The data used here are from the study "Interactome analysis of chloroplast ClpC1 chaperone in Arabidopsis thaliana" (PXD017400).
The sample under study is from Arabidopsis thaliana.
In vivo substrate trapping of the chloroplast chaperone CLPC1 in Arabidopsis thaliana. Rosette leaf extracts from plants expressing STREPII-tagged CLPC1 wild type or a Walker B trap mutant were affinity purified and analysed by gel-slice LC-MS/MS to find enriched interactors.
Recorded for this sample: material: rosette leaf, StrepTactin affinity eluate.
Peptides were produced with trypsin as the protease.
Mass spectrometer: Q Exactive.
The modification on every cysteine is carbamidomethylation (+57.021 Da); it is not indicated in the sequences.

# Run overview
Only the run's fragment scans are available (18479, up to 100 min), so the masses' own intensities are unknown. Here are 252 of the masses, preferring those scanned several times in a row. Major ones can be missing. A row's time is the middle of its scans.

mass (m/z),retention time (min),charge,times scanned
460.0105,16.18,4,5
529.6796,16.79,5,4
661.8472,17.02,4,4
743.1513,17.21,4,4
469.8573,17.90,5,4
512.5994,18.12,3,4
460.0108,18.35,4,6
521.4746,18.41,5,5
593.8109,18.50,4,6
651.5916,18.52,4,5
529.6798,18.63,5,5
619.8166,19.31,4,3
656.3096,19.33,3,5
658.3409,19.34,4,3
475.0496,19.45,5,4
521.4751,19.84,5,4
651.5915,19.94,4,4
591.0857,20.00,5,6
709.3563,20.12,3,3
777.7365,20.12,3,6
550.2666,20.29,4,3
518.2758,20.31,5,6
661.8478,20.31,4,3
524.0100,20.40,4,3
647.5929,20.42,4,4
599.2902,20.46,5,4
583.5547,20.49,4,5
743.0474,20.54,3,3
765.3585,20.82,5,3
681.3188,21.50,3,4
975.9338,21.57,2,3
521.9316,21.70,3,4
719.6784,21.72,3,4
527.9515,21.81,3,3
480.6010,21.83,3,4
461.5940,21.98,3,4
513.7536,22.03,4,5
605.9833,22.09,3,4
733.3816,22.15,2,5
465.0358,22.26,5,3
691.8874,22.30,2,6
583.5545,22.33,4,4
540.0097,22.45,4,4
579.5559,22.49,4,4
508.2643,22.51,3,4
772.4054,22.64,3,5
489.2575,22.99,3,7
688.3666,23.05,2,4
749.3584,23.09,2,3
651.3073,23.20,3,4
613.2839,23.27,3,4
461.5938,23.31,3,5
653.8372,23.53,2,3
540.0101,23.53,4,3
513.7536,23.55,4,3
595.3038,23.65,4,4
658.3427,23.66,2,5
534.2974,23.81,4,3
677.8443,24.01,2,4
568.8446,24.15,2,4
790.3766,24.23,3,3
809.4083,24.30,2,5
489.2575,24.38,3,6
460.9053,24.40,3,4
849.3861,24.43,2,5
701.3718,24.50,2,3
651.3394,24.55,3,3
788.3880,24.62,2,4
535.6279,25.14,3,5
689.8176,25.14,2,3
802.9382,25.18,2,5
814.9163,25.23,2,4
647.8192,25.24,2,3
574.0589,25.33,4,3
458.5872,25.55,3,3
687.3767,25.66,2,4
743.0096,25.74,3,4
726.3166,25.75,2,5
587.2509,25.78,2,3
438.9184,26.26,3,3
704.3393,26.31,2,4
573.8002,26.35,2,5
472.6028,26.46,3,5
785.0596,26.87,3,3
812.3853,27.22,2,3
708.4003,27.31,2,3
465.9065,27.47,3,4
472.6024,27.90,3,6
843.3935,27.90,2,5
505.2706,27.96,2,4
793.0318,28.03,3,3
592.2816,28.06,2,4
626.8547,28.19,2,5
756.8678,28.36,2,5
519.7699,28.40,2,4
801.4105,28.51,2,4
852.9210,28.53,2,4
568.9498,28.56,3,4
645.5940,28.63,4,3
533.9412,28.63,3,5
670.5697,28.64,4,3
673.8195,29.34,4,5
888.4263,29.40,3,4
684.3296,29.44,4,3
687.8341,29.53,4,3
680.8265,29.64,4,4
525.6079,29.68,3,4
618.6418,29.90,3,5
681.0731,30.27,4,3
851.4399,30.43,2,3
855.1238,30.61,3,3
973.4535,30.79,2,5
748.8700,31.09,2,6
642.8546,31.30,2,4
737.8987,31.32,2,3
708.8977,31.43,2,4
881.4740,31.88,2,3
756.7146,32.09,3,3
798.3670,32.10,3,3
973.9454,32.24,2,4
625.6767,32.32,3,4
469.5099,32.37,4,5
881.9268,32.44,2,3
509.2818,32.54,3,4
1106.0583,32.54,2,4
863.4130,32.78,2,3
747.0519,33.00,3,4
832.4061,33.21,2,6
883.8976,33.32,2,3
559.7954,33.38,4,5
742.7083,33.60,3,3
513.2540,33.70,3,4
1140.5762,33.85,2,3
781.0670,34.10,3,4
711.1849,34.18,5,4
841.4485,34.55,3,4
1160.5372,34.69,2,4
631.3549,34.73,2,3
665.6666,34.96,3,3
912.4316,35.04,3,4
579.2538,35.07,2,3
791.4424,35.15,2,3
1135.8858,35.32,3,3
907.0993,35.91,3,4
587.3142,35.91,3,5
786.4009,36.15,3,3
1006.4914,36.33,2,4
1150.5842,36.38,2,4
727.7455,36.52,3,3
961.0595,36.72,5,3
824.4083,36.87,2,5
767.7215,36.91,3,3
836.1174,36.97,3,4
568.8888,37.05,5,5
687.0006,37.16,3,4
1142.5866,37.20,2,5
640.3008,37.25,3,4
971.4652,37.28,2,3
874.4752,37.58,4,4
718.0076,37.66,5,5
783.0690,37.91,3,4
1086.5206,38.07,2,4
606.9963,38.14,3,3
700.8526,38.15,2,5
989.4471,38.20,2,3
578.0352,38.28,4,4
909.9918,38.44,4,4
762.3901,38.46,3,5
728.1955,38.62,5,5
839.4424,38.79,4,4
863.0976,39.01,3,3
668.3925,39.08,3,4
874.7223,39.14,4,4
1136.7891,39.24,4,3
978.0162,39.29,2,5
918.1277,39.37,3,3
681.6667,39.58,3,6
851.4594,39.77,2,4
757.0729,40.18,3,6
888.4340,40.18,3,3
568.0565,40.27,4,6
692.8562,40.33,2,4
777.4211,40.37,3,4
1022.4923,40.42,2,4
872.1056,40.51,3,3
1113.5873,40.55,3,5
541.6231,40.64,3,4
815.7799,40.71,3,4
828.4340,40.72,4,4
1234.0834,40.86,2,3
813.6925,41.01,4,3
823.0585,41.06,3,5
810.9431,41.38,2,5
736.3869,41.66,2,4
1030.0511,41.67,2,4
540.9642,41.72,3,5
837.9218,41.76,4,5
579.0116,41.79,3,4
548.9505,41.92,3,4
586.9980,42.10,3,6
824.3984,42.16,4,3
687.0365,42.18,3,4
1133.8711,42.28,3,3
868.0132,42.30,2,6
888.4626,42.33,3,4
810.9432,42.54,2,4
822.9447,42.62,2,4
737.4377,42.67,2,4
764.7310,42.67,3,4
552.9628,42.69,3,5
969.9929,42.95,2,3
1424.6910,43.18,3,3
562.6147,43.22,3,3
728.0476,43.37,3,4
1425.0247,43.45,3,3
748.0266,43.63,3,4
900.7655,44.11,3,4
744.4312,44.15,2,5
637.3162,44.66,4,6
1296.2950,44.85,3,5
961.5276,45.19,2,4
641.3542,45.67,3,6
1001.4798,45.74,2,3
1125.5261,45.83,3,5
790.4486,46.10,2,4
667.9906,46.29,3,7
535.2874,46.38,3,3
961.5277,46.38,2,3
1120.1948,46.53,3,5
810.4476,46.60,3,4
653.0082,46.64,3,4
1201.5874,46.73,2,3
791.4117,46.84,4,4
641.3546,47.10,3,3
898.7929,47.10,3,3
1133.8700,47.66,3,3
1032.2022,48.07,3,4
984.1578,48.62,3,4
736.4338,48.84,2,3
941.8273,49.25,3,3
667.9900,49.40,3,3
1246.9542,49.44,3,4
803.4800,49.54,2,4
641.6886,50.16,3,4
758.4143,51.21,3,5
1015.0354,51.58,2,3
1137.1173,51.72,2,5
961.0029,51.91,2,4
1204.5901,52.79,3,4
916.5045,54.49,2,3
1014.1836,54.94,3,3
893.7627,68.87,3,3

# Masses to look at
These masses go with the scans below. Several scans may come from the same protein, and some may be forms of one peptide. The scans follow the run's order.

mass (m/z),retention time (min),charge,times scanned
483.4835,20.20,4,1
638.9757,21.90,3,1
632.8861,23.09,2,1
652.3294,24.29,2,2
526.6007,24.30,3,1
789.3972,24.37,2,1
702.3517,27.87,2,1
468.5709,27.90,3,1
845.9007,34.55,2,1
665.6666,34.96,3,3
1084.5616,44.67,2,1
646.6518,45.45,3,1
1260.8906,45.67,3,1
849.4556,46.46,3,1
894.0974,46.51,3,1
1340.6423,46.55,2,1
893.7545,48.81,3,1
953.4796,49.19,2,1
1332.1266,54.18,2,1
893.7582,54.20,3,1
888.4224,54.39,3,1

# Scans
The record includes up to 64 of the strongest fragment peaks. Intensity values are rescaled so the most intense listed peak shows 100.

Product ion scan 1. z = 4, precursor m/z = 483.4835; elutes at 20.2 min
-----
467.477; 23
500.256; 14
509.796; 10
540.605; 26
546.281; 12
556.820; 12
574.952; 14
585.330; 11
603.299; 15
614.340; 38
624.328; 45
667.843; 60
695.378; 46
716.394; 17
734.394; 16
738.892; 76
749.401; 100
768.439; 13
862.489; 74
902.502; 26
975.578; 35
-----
Identified fragments: 546.281 y14+++, 556.820 y9++, 585.330 y10++, 603.299 PRPHD internal, 695.378 y12++, 738.892 y13++, 749.401 y6, 862.489 y7, 975.578 y8
Proposed peptides:
  FM(ox)CSYGGHILPRPHDK 99%
Source protein: Expressed protein (PDE331, Q9ZU48)

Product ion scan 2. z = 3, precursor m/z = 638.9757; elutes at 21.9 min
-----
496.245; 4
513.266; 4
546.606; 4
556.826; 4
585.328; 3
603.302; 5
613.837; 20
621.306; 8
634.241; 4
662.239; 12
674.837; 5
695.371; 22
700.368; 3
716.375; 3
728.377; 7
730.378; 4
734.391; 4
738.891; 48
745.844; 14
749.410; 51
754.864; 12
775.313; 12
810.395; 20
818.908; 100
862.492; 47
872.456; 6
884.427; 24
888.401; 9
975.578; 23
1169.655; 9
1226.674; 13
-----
Compared with scan 1, this peptide measures about 16.00 Da lighter. Recurring here: that scan's y6, y7, y8, y9++, y10++, y12++ and y13++.
Identified fragments: 496.245 y4, 556.826 y9++, 585.328 y10++, 603.302 PRPHD internal, 613.837 y11++, 695.371 y12++, 730.378 y13-NH3++, 738.891 y13++, 749.410 y6, 810.395 y14-NH3++, 818.908 y14++, 862.492 y7, 884.427 y15++, 975.578 y8, 1169.655 y10, 1226.674 y11
Proposed peptides:
  FMCSYGGHILPRPHDK 99%
Source protein: Expressed protein (PDE331, Q9ZU48)

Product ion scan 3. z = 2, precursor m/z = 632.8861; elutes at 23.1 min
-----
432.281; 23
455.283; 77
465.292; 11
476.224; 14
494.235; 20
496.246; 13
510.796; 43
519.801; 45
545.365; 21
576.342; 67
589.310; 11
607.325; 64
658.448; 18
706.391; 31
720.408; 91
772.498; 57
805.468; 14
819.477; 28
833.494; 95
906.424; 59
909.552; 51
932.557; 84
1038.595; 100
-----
Identified fragments: 432.281 y4, 455.283 y8++, 494.235 IEHN internal, 510.796 y9-H2O++, 519.801 y9++, 545.365 y5, 576.342 y10++, 589.310 b5-H2O, 607.325 b5, 658.448 y6, 720.408 b6, 772.498 y7, 833.494 b7, 909.552 y8, 932.557 b8, 1038.595 y9
Proposed peptides:
  IIEHNILVVSK 99%
Source protein: 26S proteasome non-ATPase regulatory subunit 12 homolog A (RPN5A, Q9FIB6) (or a close relative)

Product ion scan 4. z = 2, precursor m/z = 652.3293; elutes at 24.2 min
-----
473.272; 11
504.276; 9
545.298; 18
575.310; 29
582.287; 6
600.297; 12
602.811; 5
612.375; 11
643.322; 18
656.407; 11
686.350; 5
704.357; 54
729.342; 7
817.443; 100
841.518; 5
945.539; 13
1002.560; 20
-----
Identified fragments: 473.272 y8++, 504.276 y4, 545.298 y10++, 575.310 y5, 582.287 b6-H2O, 600.297 b6, 602.811 y11++, 643.322 precursor-H2O++, 686.350 y6-H2O, 704.357 y6, 729.342 b7, 817.443 y7, 945.539 y8, 1002.560 y9
Proposed peptides:
  (ac)-GDSGKLEATIDR 99%
Source protein: 26S proteasome non-ATPase regulatory subunit 12 homolog A (RPN5A, Q9FIB6)

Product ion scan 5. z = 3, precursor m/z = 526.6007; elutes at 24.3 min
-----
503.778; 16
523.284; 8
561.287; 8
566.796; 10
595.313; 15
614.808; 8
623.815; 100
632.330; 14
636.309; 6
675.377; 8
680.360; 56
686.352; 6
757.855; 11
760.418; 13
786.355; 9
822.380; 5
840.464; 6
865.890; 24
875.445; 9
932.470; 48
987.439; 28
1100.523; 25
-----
Identified fragments: 523.284 y10++, 561.287 y5, 566.796 y11++, 595.313 y12++, 614.808 y13-H2O++, 623.815 y13++, 632.330 y6, 680.360 y14++, 760.418 y7, 875.445 y8, 932.470 y9
Proposed peptides:
  SMIGGSLGDKAGEDLK 99%
Source protein: 26S proteasome non-ATPase regulatory subunit 12 homolog A (RPN5A, Q9FIB6)

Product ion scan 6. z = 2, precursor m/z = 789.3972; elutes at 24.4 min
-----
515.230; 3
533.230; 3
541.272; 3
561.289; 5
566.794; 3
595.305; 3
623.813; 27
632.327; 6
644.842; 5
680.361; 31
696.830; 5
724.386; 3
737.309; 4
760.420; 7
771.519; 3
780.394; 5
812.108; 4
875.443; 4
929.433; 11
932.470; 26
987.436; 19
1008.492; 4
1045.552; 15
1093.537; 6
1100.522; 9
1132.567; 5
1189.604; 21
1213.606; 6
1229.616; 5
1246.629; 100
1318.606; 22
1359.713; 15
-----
The same neutral mass as scan 5, in a different charge state and at about the same time. Recurring here: that scan's y6, y7, y8, y9, y11++, y12++, y13++ and y14++.
Identified fragments: 515.230 b6-H2O, 561.289 y5, 566.794 y11++, 595.305 y12++, 623.813 y13++, 632.327 y6, 680.361 y14++, 760.420 y7, 780.394 precursor-H2O++, 875.443 y8, 929.433 b10-NH3, 932.470 y9, 1045.552 y10, 1189.604 y12, 1229.616 y13-NH3, 1246.629 y13, 1318.606 b14, 1359.713 y14
Proposed peptides:
  SMIGGSLGDKAGEDLK 99%
Source protein: 26S proteasome non-ATPase regulatory subunit 12 homolog A (RPN5A, Q9FIB6)

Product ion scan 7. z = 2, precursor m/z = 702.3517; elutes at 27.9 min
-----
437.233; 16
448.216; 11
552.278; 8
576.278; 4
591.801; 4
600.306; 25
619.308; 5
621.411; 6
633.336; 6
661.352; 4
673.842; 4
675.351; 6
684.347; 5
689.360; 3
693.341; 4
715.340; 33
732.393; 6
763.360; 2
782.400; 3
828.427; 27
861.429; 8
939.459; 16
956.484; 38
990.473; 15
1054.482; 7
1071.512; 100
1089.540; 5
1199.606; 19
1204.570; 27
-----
Identified fragments: 448.216 b4, 552.278 y4, 576.278 b5, 600.306 y9++, 673.842 y10++, 689.360 b6, 693.341 precursor-H2O++, 715.340 y5, 828.427 y6, 939.459 y7-NH3, 956.484 y7, 1054.482 y8-NH3, 1071.512 y8, 1199.606 y9
Proposed peptides:
  GFKDQIYDVYR 99%
Source protein: Eukaryotic initiation factor 4A-III homolog (EIF4A3, Q94A52)

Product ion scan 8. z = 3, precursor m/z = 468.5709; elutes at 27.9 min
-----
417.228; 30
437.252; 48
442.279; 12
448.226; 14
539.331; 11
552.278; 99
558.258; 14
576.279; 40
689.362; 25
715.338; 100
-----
The same neutral mass as scan 7, in a different charge state and at about the same time. The peaks in common include that scan's b5, b6, y4 and y5.
Identified fragments: 437.252 y3, 552.278 y4, 576.279 b5, 689.362 b6, 715.338 y5
Proposed peptides:
  GFKDQIYDVYR 99%
Source protein: Eukaryotic initiation factor 4A-III homolog (EIF4A3, Q94A52)

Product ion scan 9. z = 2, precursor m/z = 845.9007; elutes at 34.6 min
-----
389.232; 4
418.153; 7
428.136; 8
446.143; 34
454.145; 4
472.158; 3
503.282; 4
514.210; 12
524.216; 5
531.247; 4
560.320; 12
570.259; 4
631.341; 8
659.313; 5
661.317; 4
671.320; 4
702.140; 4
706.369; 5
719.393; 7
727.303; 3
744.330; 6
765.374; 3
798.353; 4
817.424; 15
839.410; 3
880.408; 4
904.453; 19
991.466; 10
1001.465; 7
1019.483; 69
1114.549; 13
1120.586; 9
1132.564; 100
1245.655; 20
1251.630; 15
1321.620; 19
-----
Identified fragments: 389.232 y3, 428.136 b4-H2O, 446.143 b4, 503.282 y4, 631.341 y6, 817.424 y7, 904.453 y8, 1001.465 y9-H2O, 1019.483 y9, 1114.549 y10-H2O, 1132.564 y10, 1245.655 y11
Proposed peptides:
  DSNEILN(deam)SWAGNLEK 99%
Source protein: 26S proteasome non-ATPase regulatory subunit 12 homolog A (RPN5A, Q9FIB6)

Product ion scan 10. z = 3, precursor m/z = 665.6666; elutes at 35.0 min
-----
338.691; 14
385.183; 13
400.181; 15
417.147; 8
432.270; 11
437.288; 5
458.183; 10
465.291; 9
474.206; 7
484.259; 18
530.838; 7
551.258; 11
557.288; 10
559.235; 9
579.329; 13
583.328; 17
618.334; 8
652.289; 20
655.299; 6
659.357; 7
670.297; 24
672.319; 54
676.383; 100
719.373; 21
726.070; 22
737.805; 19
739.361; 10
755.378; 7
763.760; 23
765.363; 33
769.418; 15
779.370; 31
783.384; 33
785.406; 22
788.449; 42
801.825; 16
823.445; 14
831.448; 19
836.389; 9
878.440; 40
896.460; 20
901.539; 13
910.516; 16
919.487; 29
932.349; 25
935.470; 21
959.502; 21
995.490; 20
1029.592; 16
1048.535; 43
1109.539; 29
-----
Identified fragments: no assignments
Proposed peptides: no peptide assigned

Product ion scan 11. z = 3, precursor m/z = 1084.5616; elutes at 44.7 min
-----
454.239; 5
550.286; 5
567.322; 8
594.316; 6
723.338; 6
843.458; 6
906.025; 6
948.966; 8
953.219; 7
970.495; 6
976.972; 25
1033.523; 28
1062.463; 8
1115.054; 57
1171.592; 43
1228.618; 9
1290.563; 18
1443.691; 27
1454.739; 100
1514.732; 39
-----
Identified fragments: 723.338 y6, 976.972 y18++, 1033.523 y19++, 1115.054 y20++, 1171.592 y21++, 1443.691 y12, 1454.739 y26++, 1514.732 y13
Proposed peptides:
  ATGIPLENILYLGGPNIASEVYNKEYANAR with an M+1 precursor 65%
  ATGIPLEN(deam)ILYLGGPNIASEVYNKEYANAR 25%
The 1 Da shift has two readings: isotope or deamidation.
Source protein: Glycerol-3-phosphate dehydrogenase [NAD(+)] At3g07690, cytosolic (At3g07690, Q9S785)

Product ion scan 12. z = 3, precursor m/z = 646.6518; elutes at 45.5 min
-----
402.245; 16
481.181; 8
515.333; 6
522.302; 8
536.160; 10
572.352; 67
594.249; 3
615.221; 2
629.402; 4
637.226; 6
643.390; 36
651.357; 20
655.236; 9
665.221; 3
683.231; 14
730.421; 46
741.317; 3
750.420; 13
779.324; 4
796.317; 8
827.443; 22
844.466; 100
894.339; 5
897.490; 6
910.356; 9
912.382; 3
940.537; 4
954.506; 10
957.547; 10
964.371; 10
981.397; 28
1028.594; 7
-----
Identified fragments: 402.245 y3, 515.333 y4, 536.160 b4, 572.352 y5, 643.390 y6, 655.236 a5, 665.221 b5-H2O, 683.231 b5, 730.421 y7, 796.317 b6, 827.443 y8-NH3, 844.466 y8, 910.356 b7, 957.547 y9, 964.371 b8-NH3, 981.397 b8, 1028.594 y10
Proposed peptides:
  SDDW(diox)FLNALNSAGLLNR 85%
  anything else 15%
Source protein: Expressed protein (PDE331, Q9ZU48)

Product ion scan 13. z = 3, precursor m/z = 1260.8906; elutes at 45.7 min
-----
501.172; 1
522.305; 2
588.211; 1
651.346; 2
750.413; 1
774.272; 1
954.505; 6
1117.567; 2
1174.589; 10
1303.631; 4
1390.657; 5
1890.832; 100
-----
Identified fragments: 1890.832 b17
Proposed peptides:
  (pyro)-QVEEEAQGPKM(ox)LSTMTMDTESGVVSSENDTSAHAGK 20%
  (pyro)-QVEEEAQGPKMLSTM(ox)TMDTESGVVSSENDTSAHAGK 20%
  (pyro)-QVEEEAQGPKMLSTMTM(ox)DTESGVVSSENDTSAHAGK 20%
  anything else 40%
Localization is not certain.
Source protein: At4g14930 (DL3505W, Q8LAM2), if the peptide is right

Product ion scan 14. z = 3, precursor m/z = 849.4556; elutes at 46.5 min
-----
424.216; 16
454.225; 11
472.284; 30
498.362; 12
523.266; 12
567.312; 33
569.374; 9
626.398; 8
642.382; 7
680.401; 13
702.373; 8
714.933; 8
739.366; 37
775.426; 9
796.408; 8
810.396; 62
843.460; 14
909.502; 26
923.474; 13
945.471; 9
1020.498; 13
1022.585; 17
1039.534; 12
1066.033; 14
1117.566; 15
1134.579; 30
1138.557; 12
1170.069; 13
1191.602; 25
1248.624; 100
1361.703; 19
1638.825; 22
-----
Identified fragments: 424.216 y3, 567.312 PLENI internal, 680.401 PLENIL internal, 739.366 y6, 796.408 b8, 810.396 y7, 843.460 precursor-H2O+++, 909.502 b9, 923.474 y8, 1020.498 y9-NH3, 1022.585 b10, 1117.566 y10-NH3, 1134.579 y10, 1191.602 y11, 1248.624 y12, 1361.703 y13
Proposed peptides:
  ATGIPLENILYLGGPNIASEVYNK 90%
Source protein: Glycerol-3-phosphate dehydrogenase [NAD(+)] At3g07690, cytosolic (At3g07690, Q9S785)

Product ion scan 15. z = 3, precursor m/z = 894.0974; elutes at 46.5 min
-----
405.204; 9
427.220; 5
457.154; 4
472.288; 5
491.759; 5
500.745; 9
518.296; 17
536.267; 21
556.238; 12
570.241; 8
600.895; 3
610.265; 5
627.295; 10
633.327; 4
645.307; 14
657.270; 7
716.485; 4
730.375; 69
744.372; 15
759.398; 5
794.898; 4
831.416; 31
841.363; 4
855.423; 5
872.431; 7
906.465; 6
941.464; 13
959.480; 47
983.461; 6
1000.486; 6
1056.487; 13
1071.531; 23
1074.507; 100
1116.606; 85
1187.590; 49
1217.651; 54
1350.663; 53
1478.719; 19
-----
Identified fragments: 405.204 y3, 427.220 TPDI internal, 518.296 y4, 627.295 b6-H2O, 633.327 y5, 645.307 b6, 730.375 y6, 744.372 b7, 831.416 y7, 872.431 b8, 941.464 y8-H2O, 959.480 y8, 983.461 b9-NH3, 1000.486 b9, 1056.487 y9-H2O, 1071.531 b10, 1074.507 y9, 1187.590 y10, 1350.663 y11, 1478.719 y12
Proposed peptides:
  QAVQSMVQQAMQYIDQTPDIETR 99%
Source protein: 26S proteasome non-ATPase regulatory subunit 12 homolog A (RPN5A, Q9FIB6)

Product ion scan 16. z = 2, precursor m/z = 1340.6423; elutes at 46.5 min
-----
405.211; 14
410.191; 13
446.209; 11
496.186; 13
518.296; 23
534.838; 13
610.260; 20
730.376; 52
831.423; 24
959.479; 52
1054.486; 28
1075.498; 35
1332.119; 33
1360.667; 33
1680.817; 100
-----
The same neutral mass as scan 15, in a different charge state and at about the same time. Recurring here: scan 15's y3, y4, y6, y7 and y8.
Identified fragments: 405.211 y3, 446.209 VQSM internal, 518.296 y4, 730.376 y6, 831.423 y7, 959.479 y8, 1075.498 y18-NH3++
Proposed peptides:
  QAVQSMVQQAMQYIDQTPDIETR 90%
Source protein: 26S proteasome non-ATPase regulatory subunit 12 homolog A (RPN5A, Q9FIB6)

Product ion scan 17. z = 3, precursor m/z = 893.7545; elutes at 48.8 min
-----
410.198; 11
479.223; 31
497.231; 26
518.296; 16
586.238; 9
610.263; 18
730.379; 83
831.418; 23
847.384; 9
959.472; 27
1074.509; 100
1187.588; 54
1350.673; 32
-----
Relative to scan 16, this peptide measures about 1.03 Da lighter. The peaks in common include that scan's y4, y6, y7 and y8.
Identified fragments: 410.198 b4, 479.223 b5-H2O, 497.231 b5, 518.296 y4, 610.263 b6-H2O, 730.379 y6, 831.418 y7, 959.472 y8, 1074.509 y9, 1187.588 y10, 1350.673 y11
Proposed peptides:
  (pyro)-QAVQSMVQQAM(ox)QYIDQTPDIETR 85%
  anything else 15%
Source protein: 26S proteasome non-ATPase regulatory subunit 12 homolog A (RPN5A, Q9FIB6)

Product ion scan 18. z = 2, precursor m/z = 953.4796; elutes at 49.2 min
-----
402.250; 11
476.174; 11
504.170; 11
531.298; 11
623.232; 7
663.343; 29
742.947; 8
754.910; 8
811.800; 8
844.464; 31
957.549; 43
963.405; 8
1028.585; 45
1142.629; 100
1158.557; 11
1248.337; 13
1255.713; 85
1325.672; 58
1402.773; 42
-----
Against scan 12, this peptide measures about 31.99 Da lighter. The peaks in common include that scan's y3, y8, y9 and y10. Shifted by that mass: scan 12's b4 to 504.170.
Identified fragments: 402.250 y3, 504.170 b4, 844.464 y8, 957.549 y9, 1028.585 y10, 1142.629 y11, 1255.713 y12, 1402.773 y13
Proposed peptides:
  SDDWFLNALNSAGLLNR 90%
Source protein: Expressed protein (PDE331, Q9ZU48)

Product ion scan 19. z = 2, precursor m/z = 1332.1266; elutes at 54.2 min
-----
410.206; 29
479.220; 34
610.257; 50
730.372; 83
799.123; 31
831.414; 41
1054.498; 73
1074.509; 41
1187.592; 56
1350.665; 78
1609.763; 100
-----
Relative to scan 17, this peptide measures about 16.00 Da lighter. Recurring here: scan 17's b4, y6, y7, y9, y10 and y11.
Identified fragments: 410.206 b4, 479.220 b5-H2O, 610.257 b6-H2O, 730.372 y6, 831.414 y7, 1054.498 b10, 1074.509 y9, 1187.592 y10, 1350.665 y11, 1609.763 y13
Proposed peptides:
  (pyro)-QAVQSMVQQAMQYIDQTPDIETR 90%
Source protein: 26S proteasome non-ATPase regulatory subunit 12 homolog A (RPN5A, Q9FIB6)

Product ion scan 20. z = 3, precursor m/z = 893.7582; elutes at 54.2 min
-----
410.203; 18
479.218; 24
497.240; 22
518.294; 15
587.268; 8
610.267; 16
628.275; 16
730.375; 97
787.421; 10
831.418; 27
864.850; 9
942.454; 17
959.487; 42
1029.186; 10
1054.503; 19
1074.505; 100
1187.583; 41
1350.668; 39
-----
The same precursor as scan 17, but 5 min later. Recurring here: that scan's b5, y4, y6, y7, y8, y9, y10 and y11.
Identified fragments: 410.203 b4, 479.218 b5-H2O, 497.240 b5, 518.294 y4, 610.267 b6-H2O, 628.275 b6, 730.375 y6, 831.418 y7, 942.454 y8-NH3, 959.487 y8, 1054.503 b10, 1074.505 y9, 1187.583 y10, 1350.668 y11
Proposed peptides:
  (pyro)-QAVQSMVQQAM(ox)QYIDQTPDIETR 90%
Source protein: 26S proteasome non-ATPase regulatory subunit 12 homolog A (RPN5A, Q9FIB6)

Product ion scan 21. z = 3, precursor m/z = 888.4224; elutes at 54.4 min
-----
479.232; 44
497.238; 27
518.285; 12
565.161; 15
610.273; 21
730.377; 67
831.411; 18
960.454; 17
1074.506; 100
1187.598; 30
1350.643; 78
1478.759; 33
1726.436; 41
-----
The same neutral mass as scan 19, at another charge and at about the same time. Shared peaks include that scan's y6, y7, y9, y10 and y11.
Identified fragments: 479.232 b5-H2O, 497.238 b5, 518.285 y4, 610.273 b6-H2O, 730.377 y6, 831.411 y7, 960.454 y16-NH3++, 1074.506 y9, 1187.598 y10, 1350.643 y11
Proposed peptides:
  (pyro)-QAVQSMVQQAMQYIDQTPDIETR 90%
Source protein: 26S proteasome non-ATPase regulatory subunit 12 homolog A (RPN5A, Q9FIB6)

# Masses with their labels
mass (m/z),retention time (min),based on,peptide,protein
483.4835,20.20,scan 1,FM(ox)CSYGGHILPRPHDK,PDE331
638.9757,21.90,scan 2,FMCSYGGHILPRPHDK,PDE331
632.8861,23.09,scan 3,IIEHNILVVSK,RPN5A (or a close relative)
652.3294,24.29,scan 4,(ac)-GDSGKLEATIDR,RPN5A
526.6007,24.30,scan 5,SMIGGSLGDKAGEDLK,RPN5A
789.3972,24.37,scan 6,SMIGGSLGDKAGEDLK,RPN5A
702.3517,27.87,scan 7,GFKDQIYDVYR,EIF4A3
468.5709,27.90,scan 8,GFKDQIYDVYR,EIF4A3
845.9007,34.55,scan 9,DSNEILN(deam)SWAGNLEK,RPN5A
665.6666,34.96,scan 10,unlabelled,-
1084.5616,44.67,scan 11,ATGIPLENILYLGGPNIASEVYNKEYANAR with an M+1 precursor (uncertain),At3g07690
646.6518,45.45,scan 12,SDDW(diox)FLNALNSAGLLNR,PDE331
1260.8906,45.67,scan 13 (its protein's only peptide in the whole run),(pyro)-QVEEEAQGPKM(ox)LSTMTMDTESGVVSSENDTSAHAGK (only a guess),"At4g14930 (Q8LAM2), if the peptide is right (rests on one peptide)"
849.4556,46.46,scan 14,ATGIPLENILYLGGPNIASEVYNK,At3g07690
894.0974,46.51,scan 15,QAVQSMVQQAMQYIDQTPDIETR,RPN5A
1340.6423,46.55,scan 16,QAVQSMVQQAMQYIDQTPDIETR,RPN5A
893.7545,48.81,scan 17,(pyro)-QAVQSMVQQAM(ox)QYIDQTPDIETR,RPN5A
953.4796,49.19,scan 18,SDDWFLNALNSAGLLNR,PDE331
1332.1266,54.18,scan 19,(pyro)-QAVQSMVQQAMQYIDQTPDIETR,RPN5A
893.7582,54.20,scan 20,(pyro)-QAVQSMVQQAM(ox)QYIDQTPDIETR,RPN5A
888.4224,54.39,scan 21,(pyro)-QAVQSMVQQAMQYIDQTPDIETR,RPN5A

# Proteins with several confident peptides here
- Scans 1, 2, 12 and 18: 2 peptides of Expressed protein (PDE331, Q9ZU48). These scans cover residues 77-92 and 199-215 of its 720 residues.
- Scans 3, 4, 5, 6, 9, 15, 16, 17, 19, 20 and 21: 5 peptides of 26S proteasome non-ATPase regulatory subunit 12 homolog A (RPN5A, Q9FIB6). These scans cover residues 2-13, 66-88, 323-338, 341-351 and 403-417 of its 442 residues. 1 of the peptides could also come from a close relative.
- Scans 11 and 14: 2 peptides of Glycerol-3-phosphate dehydrogenase [NAD(+)] At3g07690, cytosolic (At3g07690, Q9S785). These scans cover residues 211-240 of its 456 residues.